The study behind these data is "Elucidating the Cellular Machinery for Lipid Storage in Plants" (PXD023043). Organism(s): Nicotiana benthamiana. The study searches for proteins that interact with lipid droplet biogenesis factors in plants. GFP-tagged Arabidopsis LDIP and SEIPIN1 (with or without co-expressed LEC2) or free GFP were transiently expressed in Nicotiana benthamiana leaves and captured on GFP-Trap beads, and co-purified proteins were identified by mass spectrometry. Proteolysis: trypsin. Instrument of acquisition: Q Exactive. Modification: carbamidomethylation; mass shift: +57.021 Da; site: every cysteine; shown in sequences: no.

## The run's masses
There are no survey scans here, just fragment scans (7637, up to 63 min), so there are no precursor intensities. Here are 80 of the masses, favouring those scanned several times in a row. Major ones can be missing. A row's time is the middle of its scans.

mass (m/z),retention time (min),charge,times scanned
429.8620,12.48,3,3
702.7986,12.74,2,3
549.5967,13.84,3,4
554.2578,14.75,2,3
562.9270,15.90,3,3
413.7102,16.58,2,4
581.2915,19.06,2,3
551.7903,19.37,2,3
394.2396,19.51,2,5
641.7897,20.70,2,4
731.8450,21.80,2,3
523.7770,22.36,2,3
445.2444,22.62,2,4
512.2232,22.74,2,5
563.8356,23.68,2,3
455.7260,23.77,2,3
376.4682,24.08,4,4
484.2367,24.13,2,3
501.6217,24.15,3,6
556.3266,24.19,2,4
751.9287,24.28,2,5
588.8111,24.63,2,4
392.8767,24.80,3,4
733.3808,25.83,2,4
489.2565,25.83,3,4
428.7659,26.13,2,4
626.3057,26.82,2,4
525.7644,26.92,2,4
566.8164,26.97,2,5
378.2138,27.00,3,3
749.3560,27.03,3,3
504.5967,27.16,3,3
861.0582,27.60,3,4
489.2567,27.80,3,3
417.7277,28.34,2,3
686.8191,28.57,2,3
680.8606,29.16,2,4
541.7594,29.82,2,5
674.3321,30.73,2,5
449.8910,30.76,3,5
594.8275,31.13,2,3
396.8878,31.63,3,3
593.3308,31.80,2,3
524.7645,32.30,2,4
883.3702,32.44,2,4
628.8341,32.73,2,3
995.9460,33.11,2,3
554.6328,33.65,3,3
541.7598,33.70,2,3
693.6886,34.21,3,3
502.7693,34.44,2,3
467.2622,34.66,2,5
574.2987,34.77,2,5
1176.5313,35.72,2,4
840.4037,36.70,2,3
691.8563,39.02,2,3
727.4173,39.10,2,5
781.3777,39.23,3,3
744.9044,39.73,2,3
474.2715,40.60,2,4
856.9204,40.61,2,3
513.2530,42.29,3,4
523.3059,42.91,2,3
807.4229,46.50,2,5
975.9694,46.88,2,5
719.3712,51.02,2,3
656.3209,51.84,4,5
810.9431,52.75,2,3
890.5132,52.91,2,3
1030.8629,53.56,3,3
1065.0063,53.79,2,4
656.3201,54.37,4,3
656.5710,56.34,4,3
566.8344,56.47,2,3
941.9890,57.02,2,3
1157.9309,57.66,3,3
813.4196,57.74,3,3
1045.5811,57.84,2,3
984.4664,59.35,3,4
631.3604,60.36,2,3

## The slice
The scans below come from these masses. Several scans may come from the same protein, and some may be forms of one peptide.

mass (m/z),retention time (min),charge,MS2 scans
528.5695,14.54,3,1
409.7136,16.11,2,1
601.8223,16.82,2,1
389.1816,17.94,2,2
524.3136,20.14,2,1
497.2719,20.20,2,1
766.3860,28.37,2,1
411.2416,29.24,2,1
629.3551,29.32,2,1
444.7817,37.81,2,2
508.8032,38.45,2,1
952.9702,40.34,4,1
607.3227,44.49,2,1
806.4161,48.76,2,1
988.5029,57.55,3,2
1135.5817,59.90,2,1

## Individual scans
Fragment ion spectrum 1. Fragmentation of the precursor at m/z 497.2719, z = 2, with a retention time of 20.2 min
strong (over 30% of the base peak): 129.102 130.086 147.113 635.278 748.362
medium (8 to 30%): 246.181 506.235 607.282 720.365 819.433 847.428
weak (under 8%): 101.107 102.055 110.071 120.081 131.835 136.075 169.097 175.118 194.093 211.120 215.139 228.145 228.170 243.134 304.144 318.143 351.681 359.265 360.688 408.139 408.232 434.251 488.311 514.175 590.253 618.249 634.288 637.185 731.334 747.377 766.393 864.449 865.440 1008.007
Peak assignments: 147.113 = y1 +K, 246.181 = y2 +V, 359.265 = y3 +I, 488.311 = y4 +E, 766.393 = y6 +YD, 228.145 = b2 +AR, 506.235 = b4 +YD, 635.278 = b5 +E, 318.143 = b5(2+), 748.362 = b6 +I, 847.428 = b7 +V, 129.102 = y1-H2O, 130.086 = y1-NH3, 228.170 = y2-H2O, 211.120 = b2-NH3, 618.249 = b5-NH3, 731.334 = b6-NH3, 607.282 = a5, 720.365 = a6, 819.433 = a7, 215.139 = int EI-CO, 243.134 = int EI, 408.139 = int YDE, 101.107 = immonium K, 102.055 = immonium E, 136.075 = immonium Y
Hits:
#1 ARYDEIVK	high, 99%

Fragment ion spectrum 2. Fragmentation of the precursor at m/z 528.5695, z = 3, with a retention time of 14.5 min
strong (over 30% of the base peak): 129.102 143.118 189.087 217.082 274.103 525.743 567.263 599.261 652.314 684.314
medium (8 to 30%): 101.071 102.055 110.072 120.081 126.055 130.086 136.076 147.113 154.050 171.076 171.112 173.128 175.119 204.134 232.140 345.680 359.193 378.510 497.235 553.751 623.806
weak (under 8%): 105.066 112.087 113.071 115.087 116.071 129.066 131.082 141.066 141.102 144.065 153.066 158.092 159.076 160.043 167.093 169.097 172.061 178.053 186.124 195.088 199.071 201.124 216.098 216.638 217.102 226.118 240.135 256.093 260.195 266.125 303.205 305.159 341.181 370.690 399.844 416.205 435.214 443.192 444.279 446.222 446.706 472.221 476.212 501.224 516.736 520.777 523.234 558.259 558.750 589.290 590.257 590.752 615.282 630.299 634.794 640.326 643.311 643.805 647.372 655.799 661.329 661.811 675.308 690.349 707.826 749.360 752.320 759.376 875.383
Peak assignments: 175.119 = y1 +R, 216.638 = y3(2+) +TR, 690.349 = y5 +EE, 345.680 = y5(2+), 446.706 = y7(2+) +SD, 497.235 = y8(2+) +T, 525.743 = y9(2+) +G, 599.261 = y10(2+) +M(+15.99), 655.799 = y11(2+) +I, 684.314 = y12(2+) +G, 217.082 = b2 +SE, 274.103 = b3 +G, 158.092 = y1-NH3, 875.383 = y7-NH3, 516.736 = y9-H2O(2+), 567.263 = y10-CH4SO(2+), 590.257 = y10-H2O(2+), 590.752 = y10-NH3(2+), 623.806 = y11-CH4SO(2+), 652.314 = y12-CH4SO(2+), 675.308 = y12-H2O(2+), 199.071 = b2-H2O, 256.093 = b3-H2O, 189.087 = a2, 131.082 = int GT-CO, 141.066 = int GT-H2O, 143.118 = int GI-CO, 159.076 = int GT, 171.112 = int GI, 102.055 = immonium E, 112.087 = immonium R-NH3
Hits:
#1 SEGIM(+15.99)GTSDEETRR	high, 99%

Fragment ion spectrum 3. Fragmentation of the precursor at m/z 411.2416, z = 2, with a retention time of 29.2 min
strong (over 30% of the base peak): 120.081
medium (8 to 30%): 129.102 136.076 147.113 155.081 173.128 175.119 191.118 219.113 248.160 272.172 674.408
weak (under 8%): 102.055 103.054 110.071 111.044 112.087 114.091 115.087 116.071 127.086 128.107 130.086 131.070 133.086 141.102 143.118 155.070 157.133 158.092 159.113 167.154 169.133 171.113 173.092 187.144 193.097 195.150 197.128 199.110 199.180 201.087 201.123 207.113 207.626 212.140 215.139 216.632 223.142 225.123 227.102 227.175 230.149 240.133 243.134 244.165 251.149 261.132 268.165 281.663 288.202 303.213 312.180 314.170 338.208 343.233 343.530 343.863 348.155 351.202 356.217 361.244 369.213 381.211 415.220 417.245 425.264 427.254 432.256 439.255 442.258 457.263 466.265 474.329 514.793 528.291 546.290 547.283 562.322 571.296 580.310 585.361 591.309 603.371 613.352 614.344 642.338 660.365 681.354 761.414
Peak assignments: 147.113 = y1 +K, 248.160 = y2 +T, 361.244 = y3 +L, 474.329 = y4 +I, 603.371 = y5 +E, 674.408 = y6 +A, 219.113 = b2 +FA, 348.155 = b3 +E, 129.102 = y1-H2O, 130.086 = y1-NH3, 230.149 = y2-H2O, 343.233 = y3-H2O, 585.361 = y5-H2O, 191.118 = a2, 173.092 = int AE-CO, 187.144 = int LT-CO, 197.128 = int LT-H2O, 199.180 = int IL-CO, 201.087 = int AE, 215.139 = int LT, 225.123 = int EI-H2O, 227.175 = int IL, 243.134 = int EI, 314.170 = int AEI, 338.208 = int EIL-H2O, 356.217 = int EIL, 427.254 = int AEIL, 457.263 = int EILT, 102.055 = immonium E, 120.081 = immonium F
Hits:
#1 FAEILTK	high, 99%

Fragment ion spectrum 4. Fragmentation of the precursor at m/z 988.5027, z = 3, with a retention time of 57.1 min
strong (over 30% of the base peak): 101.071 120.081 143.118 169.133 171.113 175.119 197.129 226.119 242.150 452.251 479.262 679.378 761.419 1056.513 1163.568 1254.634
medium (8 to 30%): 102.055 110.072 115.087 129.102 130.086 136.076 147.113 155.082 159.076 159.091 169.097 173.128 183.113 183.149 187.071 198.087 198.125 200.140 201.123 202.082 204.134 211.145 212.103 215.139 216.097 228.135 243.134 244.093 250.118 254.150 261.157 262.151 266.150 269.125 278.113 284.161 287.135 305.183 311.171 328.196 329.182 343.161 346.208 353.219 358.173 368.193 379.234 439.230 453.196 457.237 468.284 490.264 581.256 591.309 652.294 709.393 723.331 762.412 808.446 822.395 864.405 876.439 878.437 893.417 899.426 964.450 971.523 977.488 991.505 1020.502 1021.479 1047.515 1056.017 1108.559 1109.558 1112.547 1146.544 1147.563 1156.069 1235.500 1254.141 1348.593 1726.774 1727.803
Peak assignments: 147.113 = y1 +K, 204.134 = y2 +G, 305.183 = y3 +T, 452.251 = y4 +F, 709.393 = y7 +SGI, 808.446 = y8 +V, 971.523 = y9 +Y, 1108.559 = y10 +H, 899.426 = y17(2+), 1020.502 = y19(2+) +IE, 1056.017 = y20(2+) +A, 1112.547 = y21(2+) +I, 1156.069 = y22(2+) +S, 1254.141 = y24(2+) +PV, 171.113 = b2 +AV, 242.150 = b3 +A, 329.182 = b4 +S, 457.237 = b5 +Q, 129.102 = y1-H2O, 130.086 = y1-NH3, 1047.515 = y20-NH3(2+), 1147.563 = y22-NH3(2+), 311.171 = b4-H2O, 439.230 = b5-H2O, 143.118 = a2, 266.150 = int PVS-H2O, 269.125 = int ASQ-H2O, 284.161 = int PVS, 287.135 = int ASQ, 468.284 = int PVSIA, 101.071 = immonium Q, 102.055 = immonium E, 110.072 = immonium H, 120.081 = immonium F, 136.076 = immonium Y, 1056.513 = y20(2+) M+1, 1109.558 = y10 M+1, 1254.634 = y24(2+) M+1
Hits:
#1 AVASQPVSIAIEAGGNDFQHYVSGIFTGK	high, 99%

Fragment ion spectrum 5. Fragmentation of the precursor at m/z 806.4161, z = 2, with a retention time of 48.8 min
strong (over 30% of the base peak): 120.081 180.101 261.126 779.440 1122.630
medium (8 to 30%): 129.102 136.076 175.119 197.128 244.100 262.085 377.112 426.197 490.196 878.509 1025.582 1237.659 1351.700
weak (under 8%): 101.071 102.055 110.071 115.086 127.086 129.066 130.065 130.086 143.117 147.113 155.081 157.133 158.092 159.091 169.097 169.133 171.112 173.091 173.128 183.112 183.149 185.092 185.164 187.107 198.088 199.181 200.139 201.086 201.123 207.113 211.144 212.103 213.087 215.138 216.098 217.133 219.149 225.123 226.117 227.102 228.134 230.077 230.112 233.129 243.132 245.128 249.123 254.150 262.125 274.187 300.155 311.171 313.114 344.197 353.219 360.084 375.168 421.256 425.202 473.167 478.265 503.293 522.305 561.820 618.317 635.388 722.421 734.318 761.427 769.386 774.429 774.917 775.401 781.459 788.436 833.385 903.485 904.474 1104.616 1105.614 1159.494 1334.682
Peak assignments: 175.119 = y1 +R, 274.187 = y2 +V, 421.256 = y3 +F, 522.305 = y4 +T, 635.388 = y5 +L, 722.421 = y6 +S, 779.440 = y7 +G, 878.509 = y8 +V, 1025.582 = y9 +F, 1122.630 = y10 +P, 561.820 = y10(2+), 1237.659 = y11 +D, 1351.700 = y12 +N, 261.126 = b2 +IM(+15.99), 375.168 = b3 +N, 490.196 = b4 +D, 734.318 = b6 +PF, 833.385 = b7 +V, 158.092 = y1-NH3, 761.427 = y7-H2O, 1104.616 = y10-H2O, 1105.614 = y10-NH3, 1334.682 = y12-NH3, 197.128 = b2-CH4SO, 311.171 = b3-CH4SO, 426.197 = b4-CH4SO, 473.167 = b4-NH3, 769.386 = b7-CH4SO, 233.129 = a2, 173.128 = int SL-CO, 183.112 = int SL-H2O, 185.092 = int DP-CO, 201.123 = int SL, 213.087 = int DP, 215.138 = int LT, 217.133 = int PF-CO, 230.077 = int ND, 245.128 = int PF, 249.123 = int TF, 262.085 = int M(+15.99)N, 344.197 = int PFV, 377.112 = int M(+15.99)ND, 120.081 = immonium F
Hits:
#1 IM(+15.99)NDPFVGSLTFVR	high, 99%

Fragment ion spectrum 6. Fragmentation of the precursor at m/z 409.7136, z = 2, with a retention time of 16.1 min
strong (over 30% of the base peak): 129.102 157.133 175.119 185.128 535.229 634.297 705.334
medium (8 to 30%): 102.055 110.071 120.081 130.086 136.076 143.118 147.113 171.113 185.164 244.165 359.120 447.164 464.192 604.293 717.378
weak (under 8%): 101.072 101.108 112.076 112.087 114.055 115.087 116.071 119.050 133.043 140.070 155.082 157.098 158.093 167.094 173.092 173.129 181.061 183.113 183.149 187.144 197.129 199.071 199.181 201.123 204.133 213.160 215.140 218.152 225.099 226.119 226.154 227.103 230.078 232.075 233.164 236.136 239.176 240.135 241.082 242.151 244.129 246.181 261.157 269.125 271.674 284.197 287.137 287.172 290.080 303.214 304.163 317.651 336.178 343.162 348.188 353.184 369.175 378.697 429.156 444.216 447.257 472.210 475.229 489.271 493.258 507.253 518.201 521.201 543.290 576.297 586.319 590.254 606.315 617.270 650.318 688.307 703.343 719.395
Peak assignments: 175.119 = y1 +R, 304.163 = y2 +E, 464.192 = y3 +C, 535.229 = y4 +A, 634.297 = y5 +V, 317.651 = y5(2+), 705.334 = y6 +A, 185.128 = b2 +LA, 284.197 = b3 +V, 158.093 = y1-NH3, 287.137 = y2-NH3, 447.164 = y3-NH3, 518.201 = y4-NH3, 617.270 = y5-NH3, 688.307 = y6-NH3, 157.133 = a2, 143.118 = int AV-CO, 171.113 = int AV, 232.075 = int AC, 242.151 = int AVA, 290.080 = int CE, 102.055 = immonium E, 112.087 = immonium R-NH3, 133.043 = immonium C(cam)
Hits:
#1 LAVACER	high, 99%

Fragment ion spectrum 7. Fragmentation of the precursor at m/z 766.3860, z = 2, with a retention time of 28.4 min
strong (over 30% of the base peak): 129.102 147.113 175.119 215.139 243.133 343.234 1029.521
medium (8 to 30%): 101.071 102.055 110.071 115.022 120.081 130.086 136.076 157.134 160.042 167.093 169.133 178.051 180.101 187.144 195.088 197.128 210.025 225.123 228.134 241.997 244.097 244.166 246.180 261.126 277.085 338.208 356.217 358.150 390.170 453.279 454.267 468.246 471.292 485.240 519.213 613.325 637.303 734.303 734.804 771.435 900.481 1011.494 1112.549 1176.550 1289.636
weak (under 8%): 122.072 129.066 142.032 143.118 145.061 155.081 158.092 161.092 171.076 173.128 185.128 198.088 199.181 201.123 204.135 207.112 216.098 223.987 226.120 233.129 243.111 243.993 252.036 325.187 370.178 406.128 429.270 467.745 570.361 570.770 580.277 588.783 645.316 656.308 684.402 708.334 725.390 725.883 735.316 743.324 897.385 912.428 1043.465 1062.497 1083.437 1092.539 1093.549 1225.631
Peak assignments: 147.113 = y1 +K, 246.180 = y2 +V, 343.234 = y3 +P, 471.292 = y4 +Q, 570.361 = y5 +V, 684.402 = y6 +N, 771.435 = y7 +S, 900.481 = y8 +E, 1029.521 = y9 +E, 1176.550 = y10 +M(+15.99), 588.783 = y10(2+), 1289.636 = y11 +L, 645.316 = y11(2+), 243.133 = b2 +EI, 356.217 = b3 +L, 129.102 = y1-H2O, 130.086 = y1-NH3, 453.279 = y4-H2O, 454.267 = y4-NH3, 1011.494 = y9-H2O, 580.277 = y10-NH3(2+), 613.325 = y11-CH4SO(2+), 225.123 = b2-H2O, 338.208 = b3-H2O, 485.240 = b4-H2O, 743.324 = b6-H2O, 1043.465 = b9-H2O, 102.055 = a1, 215.139 = a2, 169.133 = int PV-CO, 197.128 = int PV, 226.120 = int QP, 228.134 = int VQ, 261.126 = int LM(+15.99), 277.085 = int M(+15.99)E, 325.187 = int VQP, 390.170 = int LM(+15.99)E, 406.128 = int M(+15.99)EE, 519.213 = int LM(+15.99)EE, 101.071 = immonium Q
Hits:
#1 EILM(+15.99)EESNVQPVK	high, 99%

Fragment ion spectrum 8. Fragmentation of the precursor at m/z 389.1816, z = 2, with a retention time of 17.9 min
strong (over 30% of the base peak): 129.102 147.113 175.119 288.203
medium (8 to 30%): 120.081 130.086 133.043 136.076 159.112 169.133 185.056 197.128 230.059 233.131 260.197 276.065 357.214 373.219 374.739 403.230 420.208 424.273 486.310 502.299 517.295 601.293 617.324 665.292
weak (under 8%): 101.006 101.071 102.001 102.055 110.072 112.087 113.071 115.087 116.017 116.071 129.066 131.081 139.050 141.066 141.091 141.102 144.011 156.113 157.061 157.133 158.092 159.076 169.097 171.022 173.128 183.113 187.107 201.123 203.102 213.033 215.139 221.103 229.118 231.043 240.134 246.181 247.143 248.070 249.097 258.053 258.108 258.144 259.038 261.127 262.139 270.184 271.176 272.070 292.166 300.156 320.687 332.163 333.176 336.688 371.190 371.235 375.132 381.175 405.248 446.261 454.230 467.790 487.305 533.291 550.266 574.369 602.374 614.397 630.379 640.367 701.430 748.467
Peak assignments: nothing assigned
Hits: unidentified

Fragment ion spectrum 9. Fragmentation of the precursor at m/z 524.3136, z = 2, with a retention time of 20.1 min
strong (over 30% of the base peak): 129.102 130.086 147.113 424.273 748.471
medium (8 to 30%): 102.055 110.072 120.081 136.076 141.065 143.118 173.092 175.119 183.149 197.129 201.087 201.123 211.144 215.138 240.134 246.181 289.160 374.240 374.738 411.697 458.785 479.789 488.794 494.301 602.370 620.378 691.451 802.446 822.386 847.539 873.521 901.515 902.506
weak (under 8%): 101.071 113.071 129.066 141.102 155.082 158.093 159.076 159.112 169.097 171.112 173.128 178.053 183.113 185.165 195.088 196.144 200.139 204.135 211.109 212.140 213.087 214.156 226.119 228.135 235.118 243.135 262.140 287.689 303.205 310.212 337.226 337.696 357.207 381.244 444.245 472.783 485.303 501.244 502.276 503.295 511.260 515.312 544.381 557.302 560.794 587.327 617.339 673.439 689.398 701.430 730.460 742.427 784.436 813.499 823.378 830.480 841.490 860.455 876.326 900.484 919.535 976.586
Peak assignments: 147.113 = y1 +K, 246.181 = y2 +V, 544.381 = y5 +IGK, 802.446 = b7, 901.515 = b8 +V, 129.102 = y1-H2O, 130.086 = y1-NH3, 337.696 = y6-NH3(2+), 240.134 = b2-H2O, 784.436 = b7-H2O, 102.055 = a1, 873.521 = a8, 515.312 = prec-H2O(2+)
Hits:
#1 EKVM(+15.99)IGKVK	medium, 65%

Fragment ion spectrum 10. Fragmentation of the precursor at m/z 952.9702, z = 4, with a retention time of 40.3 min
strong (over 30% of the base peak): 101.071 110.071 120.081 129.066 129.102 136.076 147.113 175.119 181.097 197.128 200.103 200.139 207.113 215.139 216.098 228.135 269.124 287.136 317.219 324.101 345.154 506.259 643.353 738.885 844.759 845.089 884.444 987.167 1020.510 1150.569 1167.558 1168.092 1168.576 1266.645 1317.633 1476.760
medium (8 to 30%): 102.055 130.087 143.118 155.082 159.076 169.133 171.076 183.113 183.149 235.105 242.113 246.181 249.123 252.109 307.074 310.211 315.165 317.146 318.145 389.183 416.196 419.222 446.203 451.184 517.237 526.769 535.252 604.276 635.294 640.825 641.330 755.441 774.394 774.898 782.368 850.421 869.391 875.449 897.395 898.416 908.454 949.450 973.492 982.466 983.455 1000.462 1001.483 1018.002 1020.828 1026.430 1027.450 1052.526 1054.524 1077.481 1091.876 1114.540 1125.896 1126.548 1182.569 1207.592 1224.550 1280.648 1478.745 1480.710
Peak assignments: 147.113 = y1 +K, 246.181 = y2 +V, 317.219 = y3 +A, 755.441 = y7, 1052.526 = y9 +CH, 526.769 = y9(2+), 1167.558 = y10 +D, 1280.648 = y11 +L, 640.825 = y11(2+), 1476.760 = y13 +PV, 738.885 = y13(2+), 884.444 = y16(2+) +GYA, 1091.876 = y30(3+), 129.066 = b2 +GA, 200.103 = b3 +A, 287.136 = b4 +S, 535.252 = b6 +FT, 129.102 = y1-H2O, 130.087 = y1-NH3, 875.449 = y16-H2O(2+), 1018.002 = y19-H2O(2+), 269.124 = b4-H2O, 416.196 = b5-H2O, 517.237 = b6-H2O, 604.276 = b7-H2O, 101.071 = a2, 310.211 = int PVL, 315.165 = int SQV, 317.146 = int TSQ, 389.183 = int GYAP, 110.071 = immonium H, 120.081 = immonium F, 136.076 = immonium Y, 641.330 = y11(2+) M+1
Hits:
#1 GAASFTSQVIIM(+15.99)NHPGQIGN(+0.98)GYAPVLDCHTSHIAVK with an M+1 precursor	medium, 80%

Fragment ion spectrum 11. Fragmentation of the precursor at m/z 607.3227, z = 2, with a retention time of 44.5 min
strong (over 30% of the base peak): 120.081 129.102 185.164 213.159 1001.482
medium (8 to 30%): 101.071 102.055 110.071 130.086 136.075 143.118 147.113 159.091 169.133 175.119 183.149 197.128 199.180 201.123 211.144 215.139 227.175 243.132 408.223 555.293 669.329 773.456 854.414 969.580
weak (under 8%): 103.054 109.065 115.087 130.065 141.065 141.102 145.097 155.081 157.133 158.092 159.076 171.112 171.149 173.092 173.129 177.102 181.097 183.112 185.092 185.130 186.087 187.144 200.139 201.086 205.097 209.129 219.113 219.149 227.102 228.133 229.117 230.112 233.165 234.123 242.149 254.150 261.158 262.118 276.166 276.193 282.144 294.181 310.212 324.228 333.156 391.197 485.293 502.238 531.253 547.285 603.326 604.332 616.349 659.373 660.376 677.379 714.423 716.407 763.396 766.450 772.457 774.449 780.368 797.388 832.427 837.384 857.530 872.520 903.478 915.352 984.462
Peak assignments: 147.113 = y1 +K, 294.181 = y2 +F, 408.223 = y3 +N, 555.293 = y4 +F, 669.329 = y5 +N, 797.388 = y6 +Q, 854.414 = y7 +G, 1001.482 = y8 +F, 213.159 = b2 +LV, 129.102 = y1-H2O, 130.086 = y1-NH3, 391.197 = y3-NH3, 780.368 = y6-NH3, 837.384 = y7-NH3, 984.462 = y8-NH3, 185.164 = a2, 333.156 = int FGQ, 101.071 = immonium Q, 120.081 = immonium F
Hits:
#1 LVFGQNFNFK	high, 99%

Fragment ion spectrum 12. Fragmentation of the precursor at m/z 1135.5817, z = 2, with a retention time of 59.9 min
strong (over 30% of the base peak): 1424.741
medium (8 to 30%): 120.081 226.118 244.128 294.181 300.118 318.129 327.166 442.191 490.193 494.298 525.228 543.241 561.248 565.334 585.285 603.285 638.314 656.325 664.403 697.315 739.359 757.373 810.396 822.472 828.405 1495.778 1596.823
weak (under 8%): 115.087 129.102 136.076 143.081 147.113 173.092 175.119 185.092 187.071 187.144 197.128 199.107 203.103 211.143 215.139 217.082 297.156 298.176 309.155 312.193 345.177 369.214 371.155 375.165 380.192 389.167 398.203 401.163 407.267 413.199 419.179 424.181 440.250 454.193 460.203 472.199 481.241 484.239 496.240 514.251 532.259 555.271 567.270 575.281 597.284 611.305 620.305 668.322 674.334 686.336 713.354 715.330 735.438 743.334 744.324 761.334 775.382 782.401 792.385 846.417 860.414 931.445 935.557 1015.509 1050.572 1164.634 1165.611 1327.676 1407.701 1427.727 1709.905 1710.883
Peak assignments: nothing assigned
Hits: no peptide assigned

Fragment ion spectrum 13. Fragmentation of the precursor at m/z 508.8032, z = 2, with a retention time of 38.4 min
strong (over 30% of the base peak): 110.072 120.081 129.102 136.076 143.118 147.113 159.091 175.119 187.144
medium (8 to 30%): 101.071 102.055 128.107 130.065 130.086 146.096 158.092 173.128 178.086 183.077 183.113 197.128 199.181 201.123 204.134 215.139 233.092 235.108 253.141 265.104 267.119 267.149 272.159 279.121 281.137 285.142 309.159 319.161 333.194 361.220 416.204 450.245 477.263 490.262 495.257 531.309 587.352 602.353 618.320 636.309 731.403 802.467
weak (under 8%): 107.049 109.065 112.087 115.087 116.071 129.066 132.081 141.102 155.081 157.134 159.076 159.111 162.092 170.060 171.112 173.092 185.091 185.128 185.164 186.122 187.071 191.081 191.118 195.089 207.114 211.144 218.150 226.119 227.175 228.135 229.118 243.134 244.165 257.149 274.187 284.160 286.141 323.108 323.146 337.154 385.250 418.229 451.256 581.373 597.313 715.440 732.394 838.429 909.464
Peak assignments: 147.113 = y1 +K, 204.134 = y2 +G, 319.161 = y3 +D, 418.229 = y4 +V, 531.309 = y5 +L, 602.353 = y6 +A, 715.440 = y7 +L, 802.467 = y8 +S, 215.139 = b2 +TL, 129.102 = y1-H2O, 130.086 = y1-NH3, 186.122 = y2-H2O, 197.128 = b2-H2O, 284.160 = b3-H2O, 187.144 = a2
Hits:
#1 TLSLALVDGK	high, 99%

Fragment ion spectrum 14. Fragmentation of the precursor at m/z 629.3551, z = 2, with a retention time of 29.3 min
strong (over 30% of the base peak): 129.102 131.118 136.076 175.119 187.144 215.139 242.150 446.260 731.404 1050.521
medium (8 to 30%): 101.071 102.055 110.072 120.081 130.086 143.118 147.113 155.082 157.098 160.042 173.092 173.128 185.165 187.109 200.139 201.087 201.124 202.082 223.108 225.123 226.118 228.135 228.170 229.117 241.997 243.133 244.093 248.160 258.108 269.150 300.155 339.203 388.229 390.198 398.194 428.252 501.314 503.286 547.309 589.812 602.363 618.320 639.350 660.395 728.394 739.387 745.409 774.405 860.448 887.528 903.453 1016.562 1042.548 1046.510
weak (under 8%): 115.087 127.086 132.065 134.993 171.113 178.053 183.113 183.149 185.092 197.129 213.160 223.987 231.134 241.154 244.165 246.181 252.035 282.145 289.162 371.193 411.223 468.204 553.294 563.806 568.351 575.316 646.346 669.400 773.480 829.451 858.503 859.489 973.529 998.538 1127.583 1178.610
Peak assignments: 147.113 = y1 +K, 248.160 = y2 +T, 446.260 = y4 +PT, 547.309 = y5 +T, 660.395 = y6 +L, 773.480 = y7 +I, 887.528 = y8 +N, 1016.562 = y9 +E, 242.150 = b2 +LQ, 371.193 = b3 +E, 129.102 = y1-H2O, 130.086 = y1-NH3, 231.134 = y2-NH3, 428.252 = y4-H2O, 563.806 = y10-H2O(2+), 225.123 = b2-NH3, 468.204 = b4-NH3, 101.071 = immonium Q, 102.055 = immonium E
Hits:
#1 LQENILTPTTK	high, 99%

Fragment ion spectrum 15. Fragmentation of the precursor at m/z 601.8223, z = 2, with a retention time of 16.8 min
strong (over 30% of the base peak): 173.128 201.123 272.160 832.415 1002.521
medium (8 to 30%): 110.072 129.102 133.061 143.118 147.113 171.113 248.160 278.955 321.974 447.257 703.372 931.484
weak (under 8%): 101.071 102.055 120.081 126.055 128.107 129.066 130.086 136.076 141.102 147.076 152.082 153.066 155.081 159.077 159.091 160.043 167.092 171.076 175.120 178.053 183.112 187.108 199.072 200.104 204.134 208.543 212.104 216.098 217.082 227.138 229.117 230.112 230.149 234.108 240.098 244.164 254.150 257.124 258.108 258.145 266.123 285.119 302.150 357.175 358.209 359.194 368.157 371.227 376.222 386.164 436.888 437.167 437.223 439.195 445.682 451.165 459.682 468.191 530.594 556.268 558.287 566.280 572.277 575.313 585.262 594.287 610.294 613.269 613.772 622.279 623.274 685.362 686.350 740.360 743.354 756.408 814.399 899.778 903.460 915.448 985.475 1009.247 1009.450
Peak assignments: 147.113 = y1 +K, 248.160 = y2 +T, 376.222 = y3 +Q, 447.257 = y4 +A, 575.313 = y5 +Q, 703.372 = y6 +Q, 832.415 = y7 +E, 931.484 = y8 +V, 1002.521 = y9 +A, 201.123 = b2 +SI, 272.160 = b3 +A, 371.227 = b4 +V, 129.102 = y1-H2O, 130.086 = y1-NH3, 230.149 = y2-H2O, 358.209 = y3-H2O, 359.194 = y3-NH3, 558.287 = y5-NH3, 685.362 = y6-H2O, 686.350 = y6-NH3, 814.399 = y7-H2O, 183.112 = b2-H2O, 254.150 = b3-H2O, 173.128 = a2, 244.164 = a3, 143.118 = int AV-CO, 171.113 = int AV, 200.104 = int QA, 212.104 = int QT-H2O, 229.117 = int VE, 230.112 = int QT, 240.098 = int EQ-H2O, 257.124 = int QQ, 258.108 = int EQ, 357.175 = int VEQ, 368.157 = int EQQ-H2O, 386.164 = int EQQ, 101.071 = immonium Q, 102.055 = immonium E
Hits:
#1 SIAVEQQAQTK	high, 99%

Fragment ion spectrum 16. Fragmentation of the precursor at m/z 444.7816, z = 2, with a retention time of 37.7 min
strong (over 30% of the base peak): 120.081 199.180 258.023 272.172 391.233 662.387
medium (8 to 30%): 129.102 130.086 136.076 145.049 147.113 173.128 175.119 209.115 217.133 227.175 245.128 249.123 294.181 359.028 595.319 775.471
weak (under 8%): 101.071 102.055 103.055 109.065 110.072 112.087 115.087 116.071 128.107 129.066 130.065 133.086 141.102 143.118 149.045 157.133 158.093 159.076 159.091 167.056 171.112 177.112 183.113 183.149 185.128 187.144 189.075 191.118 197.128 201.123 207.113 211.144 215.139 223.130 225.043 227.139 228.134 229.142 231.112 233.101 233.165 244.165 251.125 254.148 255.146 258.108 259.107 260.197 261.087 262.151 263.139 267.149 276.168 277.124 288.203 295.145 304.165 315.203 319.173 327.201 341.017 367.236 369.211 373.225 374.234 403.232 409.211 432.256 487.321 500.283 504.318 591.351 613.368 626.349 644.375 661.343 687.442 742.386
Peak assignments: 147.113 = y1 +K, 294.181 = y2 +F, 391.233 = y3 +P, 504.318 = y4 +I, 591.351 = y5 +S, 662.387 = y6 +A, 775.471 = y7 +L, 227.175 = b2 +IL, 129.102 = y1-H2O, 130.086 = y1-NH3, 276.168 = y2-H2O, 373.225 = y3-H2O, 644.375 = y6-H2O, 367.236 = b4-H2O, 199.180 = a2, 157.133 = int LA-CO, 159.076 = int AS, 173.128 = int SI-CO, 183.113 = int SI-H2O, 183.149 = int IP-CO, 185.128 = int LA, 201.123 = int SI, 211.144 = int IP, 217.133 = int PF-CO, 245.128 = int PF, 369.211 = int ASIP, 120.081 = immonium F
Hits:
#1 ILASIPFK	high, 99%

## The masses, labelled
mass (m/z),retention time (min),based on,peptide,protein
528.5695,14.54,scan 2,SEGIM(+15.99)GTSDEETRR,Phospholipase D (A0A0M4UPT2)
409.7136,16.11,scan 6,LAVACER,"Porphobilinogen deaminase, chloroplastic (A0A1U7XYW1)"
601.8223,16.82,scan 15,SIAVEQQAQTK,"Porphobilinogen deaminase, chloroplastic (A0A1U7XYW1)"
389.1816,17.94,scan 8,unlabelled,-
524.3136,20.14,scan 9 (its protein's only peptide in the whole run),EKVM(+15.99)IGKVK (uncertain),"Probable polygalacturonase non-catalytic subunit JP650 (A0A1U7WDU8), if the peptide is right (rests on one peptide)"
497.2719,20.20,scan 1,ARYDEIVK,Elongation factor 1-alpha (P43643)
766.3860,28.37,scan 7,EILM(+15.99)EESNVQPVK,Serine/threonine-protein phosphatase PP2A catalytic subunit (Q9XGH7)
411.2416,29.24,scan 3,FAEILTK,Elongation factor 1-alpha (P43643)
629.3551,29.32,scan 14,LQENILTPTTK,"Phosphoribosylaminoimidazole-succinocarboxamide synthase, chloroplastic (A0A1U7WFA8)"
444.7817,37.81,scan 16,ILASIPFK,"Phosphoribosylaminoimidazole-succinocarboxamide synthase, chloroplastic (A0A1U7WFA8)"
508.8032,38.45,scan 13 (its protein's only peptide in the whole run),TLSLALVDGK,Protein ROOT HAIR DEFECTIVE 3 homolog (A0A1S4BQ78) (rests on one peptide)
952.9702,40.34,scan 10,GAASFTSQVIIM(+15.99)NHPGQIGN(+0.98)GYAPVLDCHTSHIAVK with an M+1 precursor (uncertain),"Elongation factor 1-alpha (P43643), if the peptide is right"
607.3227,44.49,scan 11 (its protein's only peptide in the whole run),LVFGQNFNFK,Glycosyltransferase (A0A1U7WUX6) (rests on one peptide)
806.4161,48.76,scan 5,IM(+15.99)NDPFVGSLTFVR,"Elongation factor G, chloroplastic (A0A1U7XP58)"
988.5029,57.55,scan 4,AVASQPVSIAIEAGGNDFQHYVSGIFTGK,Actinidain (A0A1S5WM37)
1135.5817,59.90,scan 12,unlabelled,-

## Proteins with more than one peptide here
- Scans 1 and 3: 2 peptides of Elongation factor 1-alpha (P43643, Nicotiana tabacum). These scans cover residues 165-172 and 360-366 of its 447 residues. Scan 10 may belong here too.
- Scans 6 and 15: 2 peptides of Porphobilinogen deaminase, chloroplastic (LOC104239258, A0A1U7XYW1, Nicotiana sylvestris). These scans cover residues 44-54 and 283-289 of its 365 residues.
- Scans 14 and 16: 2 peptides of Phosphoribosylaminoimidazole-succinocarboxamide synthase, chloroplastic (LOC104227966, A0A1U7WFA8, Nicotiana sylvestris). These scans cover residues 128-135 and 219-229 of its 399 residues.